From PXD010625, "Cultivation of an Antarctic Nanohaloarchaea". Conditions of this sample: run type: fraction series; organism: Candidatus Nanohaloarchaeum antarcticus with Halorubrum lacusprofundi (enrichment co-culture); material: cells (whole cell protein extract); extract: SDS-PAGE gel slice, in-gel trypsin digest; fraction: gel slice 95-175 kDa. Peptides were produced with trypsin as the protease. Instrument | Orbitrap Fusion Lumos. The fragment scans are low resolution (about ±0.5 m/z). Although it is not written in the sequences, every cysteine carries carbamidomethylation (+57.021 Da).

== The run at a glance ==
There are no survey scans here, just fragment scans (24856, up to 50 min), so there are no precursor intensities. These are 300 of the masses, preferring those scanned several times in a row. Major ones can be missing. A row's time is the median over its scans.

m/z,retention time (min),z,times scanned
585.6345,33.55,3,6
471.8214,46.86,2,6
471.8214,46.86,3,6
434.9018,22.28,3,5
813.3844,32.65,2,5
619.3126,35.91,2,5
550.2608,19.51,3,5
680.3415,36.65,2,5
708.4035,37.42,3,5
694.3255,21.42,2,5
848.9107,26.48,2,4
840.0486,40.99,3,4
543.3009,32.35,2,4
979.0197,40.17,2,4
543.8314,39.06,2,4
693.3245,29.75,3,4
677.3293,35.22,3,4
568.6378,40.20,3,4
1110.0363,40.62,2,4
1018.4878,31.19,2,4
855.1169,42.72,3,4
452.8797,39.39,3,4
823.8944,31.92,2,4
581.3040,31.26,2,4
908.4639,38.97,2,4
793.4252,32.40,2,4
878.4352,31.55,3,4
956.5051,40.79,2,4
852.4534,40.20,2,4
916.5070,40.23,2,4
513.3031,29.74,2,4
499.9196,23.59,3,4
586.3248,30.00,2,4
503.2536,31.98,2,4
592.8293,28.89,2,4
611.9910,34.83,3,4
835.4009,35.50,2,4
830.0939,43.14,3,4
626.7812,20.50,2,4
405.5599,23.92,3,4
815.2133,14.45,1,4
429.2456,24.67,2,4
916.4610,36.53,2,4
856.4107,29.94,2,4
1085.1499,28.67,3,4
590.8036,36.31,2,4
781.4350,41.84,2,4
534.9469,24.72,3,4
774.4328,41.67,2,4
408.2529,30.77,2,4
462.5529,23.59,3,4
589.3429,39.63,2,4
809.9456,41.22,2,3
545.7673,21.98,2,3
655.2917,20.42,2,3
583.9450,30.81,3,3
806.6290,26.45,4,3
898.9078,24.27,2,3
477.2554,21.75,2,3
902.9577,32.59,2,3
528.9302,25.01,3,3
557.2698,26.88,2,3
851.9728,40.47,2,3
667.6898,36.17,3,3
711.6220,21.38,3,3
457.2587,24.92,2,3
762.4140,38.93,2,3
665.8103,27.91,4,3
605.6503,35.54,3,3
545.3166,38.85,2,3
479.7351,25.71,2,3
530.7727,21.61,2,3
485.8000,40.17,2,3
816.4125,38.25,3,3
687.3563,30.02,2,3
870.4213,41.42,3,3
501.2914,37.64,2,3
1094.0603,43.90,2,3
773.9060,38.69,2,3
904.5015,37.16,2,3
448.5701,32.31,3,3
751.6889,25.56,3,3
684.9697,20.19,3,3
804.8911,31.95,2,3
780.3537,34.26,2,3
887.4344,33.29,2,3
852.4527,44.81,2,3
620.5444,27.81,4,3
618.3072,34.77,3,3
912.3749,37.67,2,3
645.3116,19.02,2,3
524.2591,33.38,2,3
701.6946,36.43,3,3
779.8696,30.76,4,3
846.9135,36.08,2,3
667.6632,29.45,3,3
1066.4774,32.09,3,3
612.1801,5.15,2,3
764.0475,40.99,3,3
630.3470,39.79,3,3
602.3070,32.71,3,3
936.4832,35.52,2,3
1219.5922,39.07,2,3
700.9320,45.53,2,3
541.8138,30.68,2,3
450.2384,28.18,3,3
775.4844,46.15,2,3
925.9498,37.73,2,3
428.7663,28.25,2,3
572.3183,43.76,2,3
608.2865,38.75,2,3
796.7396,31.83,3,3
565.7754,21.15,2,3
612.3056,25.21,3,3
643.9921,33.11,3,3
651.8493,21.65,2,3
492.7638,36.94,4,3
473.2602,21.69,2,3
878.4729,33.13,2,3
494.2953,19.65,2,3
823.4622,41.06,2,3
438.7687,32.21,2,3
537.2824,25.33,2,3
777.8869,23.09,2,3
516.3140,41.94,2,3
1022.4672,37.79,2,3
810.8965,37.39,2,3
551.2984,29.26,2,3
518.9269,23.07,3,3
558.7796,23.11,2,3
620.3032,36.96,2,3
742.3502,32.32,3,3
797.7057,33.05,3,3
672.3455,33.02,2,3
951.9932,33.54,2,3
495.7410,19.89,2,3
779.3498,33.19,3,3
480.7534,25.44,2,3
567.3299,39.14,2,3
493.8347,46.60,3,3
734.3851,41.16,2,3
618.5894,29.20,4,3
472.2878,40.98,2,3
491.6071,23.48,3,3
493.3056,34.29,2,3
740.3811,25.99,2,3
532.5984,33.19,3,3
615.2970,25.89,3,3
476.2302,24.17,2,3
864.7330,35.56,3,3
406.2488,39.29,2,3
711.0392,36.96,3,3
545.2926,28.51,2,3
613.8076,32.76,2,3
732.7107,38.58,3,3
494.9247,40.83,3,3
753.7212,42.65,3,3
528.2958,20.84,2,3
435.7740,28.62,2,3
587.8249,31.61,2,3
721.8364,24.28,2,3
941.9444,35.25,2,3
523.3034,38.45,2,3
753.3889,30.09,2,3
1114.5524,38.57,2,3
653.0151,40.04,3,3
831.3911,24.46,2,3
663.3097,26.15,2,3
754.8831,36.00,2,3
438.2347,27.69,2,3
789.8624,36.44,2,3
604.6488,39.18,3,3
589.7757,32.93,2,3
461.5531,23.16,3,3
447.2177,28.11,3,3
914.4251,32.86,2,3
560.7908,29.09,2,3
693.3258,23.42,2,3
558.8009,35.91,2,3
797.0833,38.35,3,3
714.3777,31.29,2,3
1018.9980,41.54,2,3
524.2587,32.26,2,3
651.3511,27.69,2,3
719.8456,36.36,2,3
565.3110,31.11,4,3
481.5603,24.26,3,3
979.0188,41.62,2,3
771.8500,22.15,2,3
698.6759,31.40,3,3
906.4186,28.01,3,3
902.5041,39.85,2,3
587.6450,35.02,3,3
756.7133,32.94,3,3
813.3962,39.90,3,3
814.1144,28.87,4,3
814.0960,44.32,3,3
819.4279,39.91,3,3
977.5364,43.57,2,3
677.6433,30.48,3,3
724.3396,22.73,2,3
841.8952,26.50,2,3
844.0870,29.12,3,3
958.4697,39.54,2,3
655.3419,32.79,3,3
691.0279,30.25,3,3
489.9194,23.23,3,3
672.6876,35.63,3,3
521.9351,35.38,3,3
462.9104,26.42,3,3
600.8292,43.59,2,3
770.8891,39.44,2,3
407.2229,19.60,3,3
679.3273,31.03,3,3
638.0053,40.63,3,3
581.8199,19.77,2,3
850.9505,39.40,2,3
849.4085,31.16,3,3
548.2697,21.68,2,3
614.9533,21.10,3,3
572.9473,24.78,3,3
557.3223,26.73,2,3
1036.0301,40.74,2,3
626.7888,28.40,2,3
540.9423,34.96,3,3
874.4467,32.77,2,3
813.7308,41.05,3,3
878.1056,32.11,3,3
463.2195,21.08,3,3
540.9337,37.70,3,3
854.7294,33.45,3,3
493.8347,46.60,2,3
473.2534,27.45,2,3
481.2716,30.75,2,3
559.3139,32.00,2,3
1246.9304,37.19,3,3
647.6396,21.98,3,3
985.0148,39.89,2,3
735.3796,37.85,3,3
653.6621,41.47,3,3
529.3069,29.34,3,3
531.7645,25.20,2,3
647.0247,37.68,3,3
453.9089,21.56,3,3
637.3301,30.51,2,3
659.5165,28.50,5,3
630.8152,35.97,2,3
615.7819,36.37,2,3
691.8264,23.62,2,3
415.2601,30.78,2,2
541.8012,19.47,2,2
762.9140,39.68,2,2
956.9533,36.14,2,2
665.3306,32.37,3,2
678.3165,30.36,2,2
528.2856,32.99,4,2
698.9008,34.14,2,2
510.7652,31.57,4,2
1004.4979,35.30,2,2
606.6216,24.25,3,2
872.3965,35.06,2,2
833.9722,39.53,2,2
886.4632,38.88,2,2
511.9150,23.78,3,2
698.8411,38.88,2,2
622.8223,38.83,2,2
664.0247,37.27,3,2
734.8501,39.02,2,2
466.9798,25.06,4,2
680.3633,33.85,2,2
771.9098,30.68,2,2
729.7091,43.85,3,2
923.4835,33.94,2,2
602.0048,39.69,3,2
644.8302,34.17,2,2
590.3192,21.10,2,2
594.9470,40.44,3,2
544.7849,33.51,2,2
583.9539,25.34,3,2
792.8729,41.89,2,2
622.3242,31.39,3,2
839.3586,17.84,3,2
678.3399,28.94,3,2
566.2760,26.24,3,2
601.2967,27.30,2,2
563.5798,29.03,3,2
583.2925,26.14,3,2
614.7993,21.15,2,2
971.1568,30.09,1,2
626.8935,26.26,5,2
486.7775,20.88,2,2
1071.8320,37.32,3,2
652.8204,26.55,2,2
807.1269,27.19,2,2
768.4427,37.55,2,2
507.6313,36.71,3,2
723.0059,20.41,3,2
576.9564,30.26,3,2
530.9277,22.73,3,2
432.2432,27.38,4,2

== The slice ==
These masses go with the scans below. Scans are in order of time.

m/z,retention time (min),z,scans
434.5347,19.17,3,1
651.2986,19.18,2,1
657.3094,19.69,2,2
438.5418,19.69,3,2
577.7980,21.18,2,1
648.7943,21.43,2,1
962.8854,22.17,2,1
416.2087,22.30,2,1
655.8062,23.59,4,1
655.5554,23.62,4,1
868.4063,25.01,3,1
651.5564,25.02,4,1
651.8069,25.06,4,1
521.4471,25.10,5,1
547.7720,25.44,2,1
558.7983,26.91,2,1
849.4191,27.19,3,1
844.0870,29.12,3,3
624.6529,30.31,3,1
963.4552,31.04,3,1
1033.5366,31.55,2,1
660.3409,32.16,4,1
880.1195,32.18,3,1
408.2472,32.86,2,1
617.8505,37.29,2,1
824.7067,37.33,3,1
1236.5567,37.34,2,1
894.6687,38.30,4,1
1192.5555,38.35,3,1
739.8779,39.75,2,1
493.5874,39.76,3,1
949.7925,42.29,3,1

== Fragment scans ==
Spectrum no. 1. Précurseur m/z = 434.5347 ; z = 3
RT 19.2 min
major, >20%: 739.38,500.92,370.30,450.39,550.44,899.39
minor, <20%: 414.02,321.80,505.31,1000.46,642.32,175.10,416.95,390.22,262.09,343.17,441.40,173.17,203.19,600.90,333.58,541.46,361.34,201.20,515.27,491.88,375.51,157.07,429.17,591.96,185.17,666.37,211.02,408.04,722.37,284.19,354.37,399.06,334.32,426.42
Candidate: TTVTCPHDQSR, confident
Peak identities:
y1+	175.10
y2+	262.09
y3+	390.22
y4+	505.31
y5+	642.32
y6+	739.38
y6++	370.30
y7+	899.39
y7++	450.39
y8+	1000.46
y8++	500.92
y9++	550.44
y10++	600.90
b2+	203.19
y1-H2O+	157.07
y6-NH3+	722.37
y7-H2O++	441.40
y8-H2O++	491.88
y10-H2O++	591.96
b2-H2O+	185.17
b3-H2O+	284.19
y5++ or b6-H2O++	321.80

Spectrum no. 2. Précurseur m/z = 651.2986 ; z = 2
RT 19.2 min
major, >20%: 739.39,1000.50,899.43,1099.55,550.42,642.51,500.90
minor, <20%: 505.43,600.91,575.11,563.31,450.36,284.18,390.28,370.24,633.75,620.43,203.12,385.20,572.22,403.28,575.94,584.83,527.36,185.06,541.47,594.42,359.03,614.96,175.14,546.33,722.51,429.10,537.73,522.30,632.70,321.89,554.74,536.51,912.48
The same neutral mass as scan 1, at another charge and at about the same time. Recurring here: that scan's y6+, y6++, y7+, y7++, y8+, y8++, y9++ and y10++.
Candidate: TTVTCPHDQSR, confident
Peak identities:
y3+	390.28
y4+	505.43
y5++	321.89
y6+	739.39
y6++	370.24
y7+	899.43
y7++	450.36
y8+	1000.50
y8++	500.90
y9+	1099.55
y9++	550.42
y10++	600.91
b2+	203.12
b4+	403.28
b5+	563.31
b8+	912.48
y6-NH3+	722.51
b2-H2O+	185.06
b3-H2O+	284.18
b4-H2O+	385.20
b5-NH3+	546.33
p-H2O++	642.51

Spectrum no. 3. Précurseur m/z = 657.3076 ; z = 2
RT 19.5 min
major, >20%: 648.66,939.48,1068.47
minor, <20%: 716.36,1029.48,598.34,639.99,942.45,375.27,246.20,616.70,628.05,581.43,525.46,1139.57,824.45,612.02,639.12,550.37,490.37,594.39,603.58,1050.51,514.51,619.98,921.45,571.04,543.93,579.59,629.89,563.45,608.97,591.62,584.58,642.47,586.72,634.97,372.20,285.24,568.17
Candidate: QRSPEPEDEAR, confident
Peak identities:
y2+	246.20
y3+	375.27
y4+	490.37
y6+	716.36
y8+	942.45
y9+	1029.48
b2+	285.24
b3+	372.20
b5+	598.34
b7+	824.45
b8+	939.48
b9+	1068.47
b10+	1139.57
b5-NH3+	581.43
b8-H2O+	921.45
b9-H2O+	1050.51
p-H2O++	648.66

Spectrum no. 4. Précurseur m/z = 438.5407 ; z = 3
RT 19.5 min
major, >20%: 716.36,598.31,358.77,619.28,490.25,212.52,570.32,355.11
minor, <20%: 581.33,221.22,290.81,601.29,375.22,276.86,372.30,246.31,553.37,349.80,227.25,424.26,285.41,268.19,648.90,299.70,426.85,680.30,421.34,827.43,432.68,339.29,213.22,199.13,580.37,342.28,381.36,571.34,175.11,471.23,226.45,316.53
The same neutral mass as scan 3, at another charge and at about the same time. Shared peaks include that scan's b3+, b5+, y2+, y3+, y4+ and y6+.
Candidate: QRSPEPEDEAR, confident
Peak identities:
y1+	175.11
y2+	246.31
y3+	375.22
y4+	490.25
y5+	619.28
y6+	716.36
y6++	358.77
b3+	372.30
b5+	598.31
b5++	299.70
b10++	570.32
y5-H2O+	601.29
y6-H2O++	349.80
y7-H2O+	827.43
b2-NH3+	268.19
b3-NH3+	355.11
b5-H2O+	580.37
b5-NH3+	581.33
b5-H2O++	290.81
b6-H2O++	339.29

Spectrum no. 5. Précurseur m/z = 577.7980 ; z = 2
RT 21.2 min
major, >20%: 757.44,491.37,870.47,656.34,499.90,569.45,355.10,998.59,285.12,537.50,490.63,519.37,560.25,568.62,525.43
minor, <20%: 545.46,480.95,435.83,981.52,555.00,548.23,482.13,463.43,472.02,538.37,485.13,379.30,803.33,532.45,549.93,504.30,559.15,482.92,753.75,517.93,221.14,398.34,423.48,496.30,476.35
Candidate: GVQLTHENTR, confident
Peak identities:
y4+	519.37
y5+	656.34
y6+	757.44
y6++	379.30
y7+	870.47
y7++	435.83
y8+	998.59
y8++	499.90
b3+	285.12
b4+	398.34
y8-NH3+	981.52
p-H2O++	568.62

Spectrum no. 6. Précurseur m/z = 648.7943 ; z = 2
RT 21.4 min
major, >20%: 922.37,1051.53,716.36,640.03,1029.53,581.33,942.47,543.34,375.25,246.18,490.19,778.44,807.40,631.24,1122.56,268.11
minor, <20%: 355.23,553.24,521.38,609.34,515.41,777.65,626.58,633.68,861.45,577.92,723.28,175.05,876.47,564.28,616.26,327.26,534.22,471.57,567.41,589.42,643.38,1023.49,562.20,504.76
Against scan 4, this peptide measures about 17.03 Da lighter. Shared peaks include scan 4's y1+, y2+, y3+, y4+ and y6+. Moved by the same mass: that scan's b3+ to 355.23, b5+ to 581.33.
Candidate: (pyro)-QRSPEPEDEAR, confident
Peak identities:
y1+	175.05
y2+	246.18
y3+	375.25
y4+	490.19
y6+	716.36
y8+	942.47
y9+	1029.53
y9++	515.41
b2+	268.11
b3+	355.23
b5+	581.33
b7+	807.40
b8+	922.37
b9+	1051.53
b10+	1122.56
b5-NH3+	564.28
a3+	327.26
a9+	1023.49
p-H2O++	640.03

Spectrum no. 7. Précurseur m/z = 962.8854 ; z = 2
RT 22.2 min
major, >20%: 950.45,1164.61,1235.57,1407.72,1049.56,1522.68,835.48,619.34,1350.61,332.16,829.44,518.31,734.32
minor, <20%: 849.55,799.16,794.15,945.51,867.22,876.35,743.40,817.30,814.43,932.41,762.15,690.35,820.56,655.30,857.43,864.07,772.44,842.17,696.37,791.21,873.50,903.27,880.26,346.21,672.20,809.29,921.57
Candidate: SEDADGDADVDTDTTAGNR, confident
Peak identities:
y3+	346.21
y6+	619.34
y7+	734.32
y8+	835.48
y9+	950.45
y10+	1049.56
y11+	1164.61
y12+	1235.57
y13+	1350.61
y14+	1407.72
y15+	1522.68
y15++	762.15
b3+	332.16
b7+	690.35
b9+	876.35
y9-H2O+	932.41
b7-H2O+	672.20
b8-H2O+	743.40
y5+ or b5+	518.31

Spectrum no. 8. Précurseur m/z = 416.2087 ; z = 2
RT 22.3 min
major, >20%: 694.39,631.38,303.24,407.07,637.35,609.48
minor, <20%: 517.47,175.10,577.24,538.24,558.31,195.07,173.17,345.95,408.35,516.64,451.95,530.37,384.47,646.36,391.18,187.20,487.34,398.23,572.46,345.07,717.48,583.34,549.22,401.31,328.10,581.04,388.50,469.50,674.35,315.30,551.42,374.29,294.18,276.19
Candidate: HGVFTDR, confident
Peak identities:
y1+	175.10
y3+	391.18
y4+	538.24
y5+	637.35
y6+	694.39
b2+	195.07
b3+	294.18
y3-NH3+	374.29
b3-H2O+	276.19
p-H2O++	407.07

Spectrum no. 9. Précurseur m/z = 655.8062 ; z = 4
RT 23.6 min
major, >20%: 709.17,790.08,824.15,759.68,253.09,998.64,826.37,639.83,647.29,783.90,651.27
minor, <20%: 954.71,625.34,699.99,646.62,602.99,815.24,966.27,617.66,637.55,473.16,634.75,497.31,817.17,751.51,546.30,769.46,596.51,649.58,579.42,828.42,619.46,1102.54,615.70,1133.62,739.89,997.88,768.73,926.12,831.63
Candidate: HDPFQSGGM(ox)ETPSHDRVEAGAIHK isolated at M+1, probable
Peak identities:
y6+	596.51
y13++	709.17
y13+++	473.16
y14++	759.68
y15++	824.15
y17++	926.12
y17+++	617.66
y18++	954.71
y19++	997.88
y22+++	790.08
y23+++	828.42
b2+	253.09
b4+	497.31
b5+	625.34
b7+	769.46
b8+	826.37
b10+	1102.54
y13-H2O++	699.99

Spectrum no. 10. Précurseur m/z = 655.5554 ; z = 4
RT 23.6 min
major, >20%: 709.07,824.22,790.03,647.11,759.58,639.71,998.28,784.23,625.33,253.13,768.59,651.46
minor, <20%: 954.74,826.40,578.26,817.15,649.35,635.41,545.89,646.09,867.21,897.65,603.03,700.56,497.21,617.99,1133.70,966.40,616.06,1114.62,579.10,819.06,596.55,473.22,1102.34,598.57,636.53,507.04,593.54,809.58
Candidate: HDPFQSGGM(ox)ETPSHDRVEAGAIHK, probable
Peak identities:
y13++	709.07
y13+++	473.22
y14++	759.58
y15++	824.22
y16++	897.65
y17+++	617.99
y18++	954.74
y19++	998.28
y22+++	790.03
b2+	253.13
b4+	497.21
b5+	625.33
b8+	826.40
b10+	1102.34

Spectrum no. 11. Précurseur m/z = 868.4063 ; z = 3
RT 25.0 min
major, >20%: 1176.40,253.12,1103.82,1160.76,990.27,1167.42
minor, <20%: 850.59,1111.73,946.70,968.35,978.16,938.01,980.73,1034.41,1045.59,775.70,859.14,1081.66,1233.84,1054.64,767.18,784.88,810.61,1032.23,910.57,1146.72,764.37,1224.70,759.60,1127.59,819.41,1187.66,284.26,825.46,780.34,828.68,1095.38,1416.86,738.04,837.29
Compared with scan 10, this peptide measures about 16.00 Da lighter. The peaks in common include scan 10's b2+ and y14++. Moved by the same mass, divided by the ion's charge: scan 10's y18++ to 946.70, y19++ to 990.27.
Candidate: HDPFQSGGMETPSHDRVEAGAIHK, probable
Peak identities:
y2+	284.26
y9+	980.73
y13+	1416.86
y14++	759.60
y18++	946.70
y19++	990.27
y21++	1127.59
y22++	1176.40
y23++	1233.84
b2+	253.12
b11+	1187.66
b21++	1103.82
b22++	1160.76
y23-H2O++	1224.70

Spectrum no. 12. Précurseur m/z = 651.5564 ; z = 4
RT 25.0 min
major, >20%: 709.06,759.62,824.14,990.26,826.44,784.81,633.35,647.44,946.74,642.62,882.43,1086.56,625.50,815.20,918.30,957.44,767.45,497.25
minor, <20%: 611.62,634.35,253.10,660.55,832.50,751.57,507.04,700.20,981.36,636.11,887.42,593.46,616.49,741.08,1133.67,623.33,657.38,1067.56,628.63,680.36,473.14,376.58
Same neutral mass as scan 11, in a different charge state and at about the same time. Recurring here: scan 11's b2+, y14++, y18++ and y19++.
Candidate: HDPFQSGGMETPSHDRVEAGAIHK, confident
Peak identities:
y12++	660.55
y13++	709.06
y13+++	473.14
y14++	759.62
y14+++	507.04
y15++	824.14
y16+++	593.46
y17++	918.30
y18++	946.74
y19++	990.26
y22+++	784.81
b2+	253.10
b4+	497.25
b8+	826.44
b9+	957.44
b10+	1086.56
b12++	642.62
y15-H2O++	815.20
p-H2O++++	647.44

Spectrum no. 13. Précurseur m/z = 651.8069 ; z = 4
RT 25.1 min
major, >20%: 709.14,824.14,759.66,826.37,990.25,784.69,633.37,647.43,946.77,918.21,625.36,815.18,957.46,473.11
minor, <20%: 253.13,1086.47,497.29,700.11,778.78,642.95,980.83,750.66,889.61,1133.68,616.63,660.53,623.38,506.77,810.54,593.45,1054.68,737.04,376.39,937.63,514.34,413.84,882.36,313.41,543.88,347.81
Candidate: HDPFQSGGMETPSHDRVEAGAIHK isolated at M+1, confident
Peak identities:
y13++	709.14
y13+++	473.11
y14++	759.66
y14+++	506.77
y15++	824.14
y16++	889.61
y16+++	593.45
y17++	918.21
y18++	946.77
y19++	990.25
y22+++	784.69
b2+	253.13
b4+	497.29
b5+	625.36
b5++	313.41
b8+	826.37
b8++	413.84
b9+	957.46
b10+	1086.47
b10++	543.88
b12++	642.95
y13-H2O++	700.11
y18-H2O++	937.63
y12++ or y19+++	660.53
p-H2O++++	647.43

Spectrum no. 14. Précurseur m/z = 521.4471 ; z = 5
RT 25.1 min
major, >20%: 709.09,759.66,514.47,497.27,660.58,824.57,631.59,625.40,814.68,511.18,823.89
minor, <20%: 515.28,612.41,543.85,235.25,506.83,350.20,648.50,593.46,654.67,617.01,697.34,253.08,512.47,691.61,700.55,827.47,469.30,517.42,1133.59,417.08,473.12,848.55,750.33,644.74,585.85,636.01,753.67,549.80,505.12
The same neutral mass as scan 12, in a different charge state and at about the same time. The peaks in common include scan 12's b2+, b4+, y13++, y13+++, y14++, y14+++, y15++ and y16+++.
Candidate: HDPFQSGGMETPSHDRVEAGAIHK, confident
Peak identities:
y8+	824.57
y11++	617.01
y13++	709.09
y13+++	473.12
y14++	759.66
y14+++	506.83
y15++	823.89
y15+++	549.80
y16+++	593.46
y17+++	612.41
y18+++	631.59
b2+	253.08
b3+	350.20
b4+	497.27
b5+	625.40
a4+	469.30
b10++ or y15-H2O+++	543.85
y12++ or y19+++	660.58

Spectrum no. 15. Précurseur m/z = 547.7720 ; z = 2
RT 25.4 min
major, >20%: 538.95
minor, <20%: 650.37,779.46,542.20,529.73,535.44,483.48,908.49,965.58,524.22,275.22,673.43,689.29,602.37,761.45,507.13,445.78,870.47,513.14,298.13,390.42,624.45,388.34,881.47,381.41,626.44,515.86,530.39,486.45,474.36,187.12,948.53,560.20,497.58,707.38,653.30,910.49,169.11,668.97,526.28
Candidate: EGEEDFLKK, confident
Peak identities:
y2+	275.22
y3+	388.34
y4+	535.44
y5+	650.37
y6+	779.46
y6++	390.42
y7+	908.49
y8+	965.58
y8++	483.48
b2+	187.12
b5+	560.20
b6+	707.38
y6-H2O+	761.45
b2-H2O+	169.11
b3-H2O+	298.13
b5-H2O+	542.20
b6-H2O+	689.29
p-H2O++	538.95

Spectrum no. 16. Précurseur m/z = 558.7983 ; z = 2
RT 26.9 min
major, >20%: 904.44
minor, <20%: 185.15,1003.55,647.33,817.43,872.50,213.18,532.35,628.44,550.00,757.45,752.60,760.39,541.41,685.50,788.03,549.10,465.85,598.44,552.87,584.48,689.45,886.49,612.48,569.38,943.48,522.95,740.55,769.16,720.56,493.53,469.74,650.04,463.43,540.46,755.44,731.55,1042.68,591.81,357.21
Candidate: IVSGIDEEVR, confident
Peak identities:
y4+	532.35
y5+	647.33
y6+	760.39
y7+	817.43
y8+	904.44
y9+	1003.55
b2+	213.18
b4+	357.21
y8-H2O+	886.49
a2+	185.15
p-H2O++	550.00

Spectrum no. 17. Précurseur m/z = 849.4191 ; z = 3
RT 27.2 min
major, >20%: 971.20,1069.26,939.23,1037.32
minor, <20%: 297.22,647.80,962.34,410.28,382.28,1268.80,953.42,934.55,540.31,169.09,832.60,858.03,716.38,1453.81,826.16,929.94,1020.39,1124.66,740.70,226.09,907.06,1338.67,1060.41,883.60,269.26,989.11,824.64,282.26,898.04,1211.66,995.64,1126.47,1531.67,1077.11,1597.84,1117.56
Candidate: GAPAIPVPEGGM(ox)GGAGGSGGEQRPPQAK, probable
Peak identities:
y5+	540.31
y7+	824.64
y8+	953.42
y12+	1211.66
y13+	1268.80
y16+	1453.81
y19++	858.03
y21++	971.20
y21+++	647.80
y22++	1020.39
y23++	1069.26
b3+	226.09
b4+	297.22
b5+	410.28
b9+	832.60
b18++	740.70
a4+	269.26
a5+	382.28
y21-H2O++ or y21-NH3++	962.34

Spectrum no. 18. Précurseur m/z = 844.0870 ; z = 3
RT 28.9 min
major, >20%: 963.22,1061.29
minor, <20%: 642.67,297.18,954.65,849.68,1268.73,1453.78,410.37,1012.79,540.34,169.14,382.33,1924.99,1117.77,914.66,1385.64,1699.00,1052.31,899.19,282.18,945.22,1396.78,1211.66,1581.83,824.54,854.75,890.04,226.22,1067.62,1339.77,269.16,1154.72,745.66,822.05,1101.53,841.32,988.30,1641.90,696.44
Compared with scan 17, this peptide measures about 16.00 Da lighter. The peaks in common include that scan's b3+, b4+, b5+, y5+, y7+, y12+, y13+ and y16+. Moved by the same mass, divided by the ion's charge: that scan's y19++ to 849.68, y21++ to 963.22, y21+++ to 642.67, y22++ to 1012.79, y23++ to 1061.29.
Candidate: GAPAIPVPEGGMGGAGGSGGEQRPPQAK, confident
Peak identities:
y5+	540.34
y6+	696.44
y7+	824.54
y10+	1067.62
y11+	1154.72
y12+	1211.66
y13+	1268.73
y14+	1339.77
y15+	1396.78
y16+	1453.78
y18+	1641.90
y19+	1699.00
y19++	849.68
y20++	914.66
y21+	1924.99
y21++	963.22
y21+++	642.67
y22++	1012.79
y23++	1061.29
y24++	1117.77
b3+	226.22
b4+	297.18
b5+	410.37
y23-H2O++	1052.31
a4+	269.16
a5+	382.33

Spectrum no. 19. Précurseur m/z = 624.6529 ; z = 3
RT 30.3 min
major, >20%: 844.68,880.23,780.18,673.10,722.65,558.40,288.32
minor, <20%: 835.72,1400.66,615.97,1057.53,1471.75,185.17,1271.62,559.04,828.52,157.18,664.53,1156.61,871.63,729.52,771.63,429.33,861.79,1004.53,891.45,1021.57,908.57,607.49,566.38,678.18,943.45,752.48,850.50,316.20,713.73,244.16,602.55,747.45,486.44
Candidate: IAEDVNDGSIEGIRDLR, confident
Peak identities:
y2+	288.32
y6+	729.52
y8++	486.44
y10++	558.40
y11++	615.97
y12++	673.10
y13++	722.65
y14++	780.18
y15++	844.68
y16++	880.23
b2+	185.17
b4+	429.33
y15-H2O++	835.72

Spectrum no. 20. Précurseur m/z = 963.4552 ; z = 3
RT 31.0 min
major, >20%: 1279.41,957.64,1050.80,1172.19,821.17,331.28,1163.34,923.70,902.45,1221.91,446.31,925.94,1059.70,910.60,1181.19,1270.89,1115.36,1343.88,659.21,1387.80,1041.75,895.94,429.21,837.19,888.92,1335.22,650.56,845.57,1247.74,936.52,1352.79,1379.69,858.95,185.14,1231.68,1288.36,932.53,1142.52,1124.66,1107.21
Candidate: none found

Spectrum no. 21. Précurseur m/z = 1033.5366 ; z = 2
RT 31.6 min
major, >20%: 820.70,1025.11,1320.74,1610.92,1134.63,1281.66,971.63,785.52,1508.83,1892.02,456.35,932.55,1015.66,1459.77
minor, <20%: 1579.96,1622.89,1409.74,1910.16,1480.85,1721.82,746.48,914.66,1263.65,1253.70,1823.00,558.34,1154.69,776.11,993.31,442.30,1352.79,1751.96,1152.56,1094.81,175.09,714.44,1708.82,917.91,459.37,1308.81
Candidate: LLAEYRGEYGEAGVVNLGR, confident
Peak identities:
y1+	175.09
y4+	459.37
y5+	558.34
y7+	714.44
y10+	971.63
y11+	1134.63
y12+	1263.65
y13+	1320.74
y15++	820.70
b6+	746.48
b8+	932.55
b10+	1152.56
b11+	1281.66
b12+	1352.79
b13+	1409.74
b14+	1508.83
b16+	1721.82
b17++	917.91
b18+	1892.02
y4-NH3+	442.30
y14-NH3+	1459.77
y15-NH3+	1622.89
y16-NH3+	1751.96
y17-NH3+	1823.00
a11+	1253.70
a14+	1480.85
a15+	1579.96
y8+ or b7-H2O+	785.52
y9+ or b8-H2O+	914.66

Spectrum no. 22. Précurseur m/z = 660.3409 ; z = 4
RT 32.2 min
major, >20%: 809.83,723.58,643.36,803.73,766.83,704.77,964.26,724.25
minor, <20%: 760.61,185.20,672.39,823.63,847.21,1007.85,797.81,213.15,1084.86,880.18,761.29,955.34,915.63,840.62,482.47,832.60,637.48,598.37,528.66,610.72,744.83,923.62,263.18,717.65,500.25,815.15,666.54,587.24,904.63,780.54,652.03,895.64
Candidate: VIEEGPSPALSDELREQIGESARR, confident
Peak identities:
y14++	823.63
y15++	880.18
y16++	915.63
y17++	964.26
y17+++	643.36
y18++	1007.85
y18+++	672.39
y19+++	704.77
y20++	1084.86
y20+++	723.58
y21+++	766.83
y22+++	809.83
y23+++	847.21
b2+	213.15
b12++	598.37
y21-H2O+++	760.61
a2+	185.20
a5+	500.25

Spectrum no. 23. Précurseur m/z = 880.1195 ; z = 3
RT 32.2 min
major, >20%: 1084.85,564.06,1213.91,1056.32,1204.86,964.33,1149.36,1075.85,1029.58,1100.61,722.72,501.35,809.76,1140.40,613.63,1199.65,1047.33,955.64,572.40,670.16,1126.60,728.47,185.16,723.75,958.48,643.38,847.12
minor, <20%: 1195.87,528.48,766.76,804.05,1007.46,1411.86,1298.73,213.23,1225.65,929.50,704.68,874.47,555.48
Same neutral mass as scan 22, at another charge and at about the same time. Recurring here: scan 22's y17++, y17+++, y18++, y19+++, y20++, y21+++, y22+++ and y23+++.
Candidate: VIEEGPSPALSDELREQIGESARR, probable
Peak identities:
y12++	722.72
y17++	964.33
y17+++	643.38
y18++	1007.46
y19++	1056.32
y19+++	704.68
y20++	1084.85
y21++	1149.36
y21+++	766.76
y22++	1213.91
y22+++	809.76
y23+++	847.12
b2+	213.23
b5+	528.48
b20++	1075.85
a2+	185.16
p-H2O+++	874.47

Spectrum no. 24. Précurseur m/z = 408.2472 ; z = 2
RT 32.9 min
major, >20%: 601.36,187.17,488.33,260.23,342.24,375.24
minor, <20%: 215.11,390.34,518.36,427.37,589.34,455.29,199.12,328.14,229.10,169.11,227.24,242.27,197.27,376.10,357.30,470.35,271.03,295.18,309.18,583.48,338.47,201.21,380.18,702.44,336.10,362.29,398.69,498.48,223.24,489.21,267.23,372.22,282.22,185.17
Candidate: DVILDLK, probable
Peak identities:
y2+	260.23
y3+	375.24
y4+	488.33
y5+	601.36
b2+	215.11
b3+	328.14
y2-H2O+	242.27
y3-H2O+	357.30
y4-H2O+	470.35
y5-H2O+	583.48
a2+	187.17
y3+ iso1	376.10
y4+ iso1	489.21

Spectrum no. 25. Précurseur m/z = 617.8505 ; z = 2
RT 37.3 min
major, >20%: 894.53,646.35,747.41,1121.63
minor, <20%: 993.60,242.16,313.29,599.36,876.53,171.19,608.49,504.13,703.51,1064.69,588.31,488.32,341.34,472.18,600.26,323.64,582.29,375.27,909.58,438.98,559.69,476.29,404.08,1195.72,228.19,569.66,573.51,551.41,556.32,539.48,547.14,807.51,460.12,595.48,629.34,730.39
Candidate: IGAVFTPLNFR, confident
Peak identities:
y5+	646.35
y5++	323.64
y6+	747.41
y7+	894.53
y8+	993.60
y9+	1064.69
y10+	1121.63
b2+	171.19
b3+	242.16
b4+	341.34
b5+	488.32
y5-NH3+	629.34
y6-NH3+	730.39
y7-H2O+	876.53
a4+	313.29

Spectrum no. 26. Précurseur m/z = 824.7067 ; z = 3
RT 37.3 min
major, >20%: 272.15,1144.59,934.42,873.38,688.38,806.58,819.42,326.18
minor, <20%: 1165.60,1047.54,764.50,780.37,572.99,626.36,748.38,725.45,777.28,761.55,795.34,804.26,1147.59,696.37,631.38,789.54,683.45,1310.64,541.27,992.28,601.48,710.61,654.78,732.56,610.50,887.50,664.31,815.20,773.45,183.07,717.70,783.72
Candidate: VITADTYNDDGYPIDMGLMDPR, probable
Peak identities:
y2+	272.15
y5+	631.38
y6+	688.38
y7+	819.42
y8+	934.42
y9+	1047.54
y10+	1144.59
y10++	572.99
y11++	654.78
b6+	601.48
b7+	764.50
b11+	1165.60
b12-H2O+	1310.64

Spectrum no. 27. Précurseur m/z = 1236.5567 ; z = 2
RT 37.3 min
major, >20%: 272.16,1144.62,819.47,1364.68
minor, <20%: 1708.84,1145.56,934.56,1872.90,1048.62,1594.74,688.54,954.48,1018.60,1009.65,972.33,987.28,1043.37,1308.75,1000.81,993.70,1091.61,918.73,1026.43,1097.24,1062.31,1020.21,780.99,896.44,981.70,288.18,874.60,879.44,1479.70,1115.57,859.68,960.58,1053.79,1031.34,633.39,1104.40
Same neutral mass as scan 26, in a different charge state and at about the same time. Shared peaks include that scan's y2+, y6+, y7+, y8+ and y10+.
Candidate: VITADTYNDDGYPIDMGLMDPR, probable
Peak identities:
y2+	272.16
y6+	688.54
y7+	819.47
y8+	934.56
y10+	1144.62
y12+	1364.68
y13+	1479.70
y14+	1594.74
y15+	1708.84
y17++	987.28
b9+	993.70
b10-NH3+	1091.61
y10+ iso1	1145.56

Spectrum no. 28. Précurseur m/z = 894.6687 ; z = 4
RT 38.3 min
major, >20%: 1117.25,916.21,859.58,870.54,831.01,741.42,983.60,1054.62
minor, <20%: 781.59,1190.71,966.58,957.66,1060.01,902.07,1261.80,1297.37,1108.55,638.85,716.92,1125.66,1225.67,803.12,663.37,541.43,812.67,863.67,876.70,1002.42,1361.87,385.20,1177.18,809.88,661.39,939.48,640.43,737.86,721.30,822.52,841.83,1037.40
Candidate: VADEHGEAANDHADEVGITADDFAAALETVRPATP, confident
Peak identities:
y4+	385.20
y5+	541.43
y6+	640.43
y7+	741.42
y8+	870.54
y9+	983.60
y10+	1054.62
y11+	1125.66
b14++	716.92
b15++	781.59
b16++	831.01
b17++	859.58
b18++	916.21
b22++	1117.25
b23++	1190.71
b25++	1261.80
b26++	1297.37
b19-H2O++	957.66
b19++ or y9-NH3+	966.58

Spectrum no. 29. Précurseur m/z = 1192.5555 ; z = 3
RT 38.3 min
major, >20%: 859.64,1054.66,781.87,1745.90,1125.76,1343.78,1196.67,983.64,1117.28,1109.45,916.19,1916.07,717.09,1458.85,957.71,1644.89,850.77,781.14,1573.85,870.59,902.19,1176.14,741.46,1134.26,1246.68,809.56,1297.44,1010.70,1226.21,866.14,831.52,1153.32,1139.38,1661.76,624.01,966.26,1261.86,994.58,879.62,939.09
The same neutral mass as scan 28, in a different charge state and at about the same time. Recurring here: scan 28's b22++, b25++, b26++, y7+, y8+, y9+, y10+ and y11+.
Candidate: VADEHGEAANDHADEVGITADDFAAALETVRPATP, confident
Peak identities:
y7+	741.46
y8+	870.59
y9+	983.64
y10+	1054.66
y11+	1125.76
y12+	1196.67
y13+	1343.78
y14+	1458.85
y15+	1573.85
y16+	1644.89
y17+	1745.90
y19+	1916.07
b8+	809.56
b10+	994.58
b11+	1109.45
b12+	1246.68
b12++	624.01
b14++	717.09
b17++	859.64
b18++	916.19
b19++	966.26
b22++	1117.28
b24++	1226.21
b25++	1261.86
b26++	1297.44

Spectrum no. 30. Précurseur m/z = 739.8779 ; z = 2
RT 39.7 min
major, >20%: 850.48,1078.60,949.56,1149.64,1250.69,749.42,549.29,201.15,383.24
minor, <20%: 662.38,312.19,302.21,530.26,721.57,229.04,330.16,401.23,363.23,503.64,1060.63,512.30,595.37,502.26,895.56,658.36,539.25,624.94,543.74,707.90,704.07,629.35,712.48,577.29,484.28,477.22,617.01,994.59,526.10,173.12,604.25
Candidate: DITAEVTSLWSTR, confident
Peak identities:
y3+	363.23
y4+	549.29
y5+	662.38
y6+	749.42
y7+	850.48
y8+	949.56
y9+	1078.60
y10+	1149.64
y11+	1250.69
b2+	229.04
b3+	330.16
b4+	401.23
b5+	530.26
b6+	629.35
y9-H2O+	1060.63
y11-H2O++	617.01
b3-H2O+	312.19
b4-H2O+	383.24
b5-H2O+	512.30
b7-H2O+	712.48
a2+	201.15
a3+	302.21
a5+	502.26

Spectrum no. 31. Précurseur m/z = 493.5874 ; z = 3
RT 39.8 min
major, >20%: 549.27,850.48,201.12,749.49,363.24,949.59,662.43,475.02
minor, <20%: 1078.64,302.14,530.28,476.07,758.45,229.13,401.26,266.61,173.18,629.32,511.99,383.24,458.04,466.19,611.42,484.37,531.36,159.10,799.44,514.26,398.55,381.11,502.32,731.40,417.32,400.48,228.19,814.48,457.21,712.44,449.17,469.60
Same neutral mass as scan 30, at another charge and at about the same time. Shared peaks include scan 30's b6+, y3+, y4+, y5+, y6+, y7+, y8+ and y9+.
Candidate: DITAEVTSLWSTR, confident
Peak identities:
y3+	363.24
y4+	549.27
y5+	662.43
y6+	749.49
y7+	850.48
y8+	949.59
y9+	1078.64
b2+	229.13
b4+	401.26
b5+	530.28
b6+	629.32
y6-H2O+	731.40
b4-H2O+	383.24
b6-H2O+	611.42
b7-H2O+	712.44
b8-H2O+	799.44
b8-H2O++	400.48
a2+	201.12
a3+	302.14
a5+	502.32
immonium W	159.10

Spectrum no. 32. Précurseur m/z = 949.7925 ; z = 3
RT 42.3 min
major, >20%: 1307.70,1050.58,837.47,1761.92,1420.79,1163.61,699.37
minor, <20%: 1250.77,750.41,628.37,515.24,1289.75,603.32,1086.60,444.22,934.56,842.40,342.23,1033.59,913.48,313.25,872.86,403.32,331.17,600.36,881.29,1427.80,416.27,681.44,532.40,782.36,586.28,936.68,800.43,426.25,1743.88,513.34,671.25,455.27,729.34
Candidate: DASGIALAGSDQPDEIGSLVNSFAEVER, confident
Peak identities:
y3+	403.32
y4+	532.40
y5+	603.32
y6+	750.41
y7+	837.47
y9+	1050.58
y10+	1163.61
y11+	1250.77
y12+	1307.70
y13+	1420.79
y16+	1761.92
y16++	881.29
b4+	331.17
b5+	444.22
b6+	515.24
b7+	628.37
b8+	699.37
b12+	1086.60
b15+	1427.80
y5-NH3+	586.28
y8-NH3+	934.56
y9-NH3+	1033.59
y12-H2O+	1289.75
y16-H2O+	1743.88
y17-H2O++	936.68
b4-H2O+	313.25
b5-H2O+	426.25
b8-H2O+	681.44
a5+	416.27
a7+	600.36

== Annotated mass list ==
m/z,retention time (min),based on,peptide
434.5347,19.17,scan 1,TTVTCPHDQSR
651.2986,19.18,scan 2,TTVTCPHDQSR
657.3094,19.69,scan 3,QRSPEPEDEAR
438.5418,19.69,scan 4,QRSPEPEDEAR
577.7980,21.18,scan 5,GVQLTHENTR
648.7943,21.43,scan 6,(pyro)-QRSPEPEDEAR
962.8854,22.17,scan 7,SEDADGDADVDTDTTAGNR
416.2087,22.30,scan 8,HGVFTDR
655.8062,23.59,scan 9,HDPFQSGGM(ox)ETPSHDRVEAGAIHK isolated at M+1
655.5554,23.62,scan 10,HDPFQSGGM(ox)ETPSHDRVEAGAIHK
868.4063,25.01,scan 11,HDPFQSGGMETPSHDRVEAGAIHK
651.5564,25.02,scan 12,HDPFQSGGMETPSHDRVEAGAIHK
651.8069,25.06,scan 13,HDPFQSGGMETPSHDRVEAGAIHK isolated at M+1
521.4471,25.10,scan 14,HDPFQSGGMETPSHDRVEAGAIHK
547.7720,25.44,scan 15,EGEEDFLKK
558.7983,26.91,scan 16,IVSGIDEEVR
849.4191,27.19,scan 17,GAPAIPVPEGGM(ox)GGAGGSGGEQRPPQAK
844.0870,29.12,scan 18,GAPAIPVPEGGMGGAGGSGGEQRPPQAK
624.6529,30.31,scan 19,IAEDVNDGSIEGIRDLR
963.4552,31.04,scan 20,unlabelled
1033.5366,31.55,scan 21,LLAEYRGEYGEAGVVNLGR
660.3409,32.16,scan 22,VIEEGPSPALSDELREQIGESARR
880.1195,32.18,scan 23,VIEEGPSPALSDELREQIGESARR
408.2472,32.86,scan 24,DVILDLK
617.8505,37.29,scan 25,IGAVFTPLNFR
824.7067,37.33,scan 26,VITADTYNDDGYPIDMGLMDPR
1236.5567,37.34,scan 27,VITADTYNDDGYPIDMGLMDPR
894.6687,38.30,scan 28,VADEHGEAANDHADEVGITADDFAAALETVRPATP
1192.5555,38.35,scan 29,VADEHGEAANDHADEVGITADDFAAALETVRPATP
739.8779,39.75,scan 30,DITAEVTSLWSTR
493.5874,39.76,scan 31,DITAEVTSLWSTR
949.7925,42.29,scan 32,DASGIALAGSDQPDEIGSLVNSFAEVER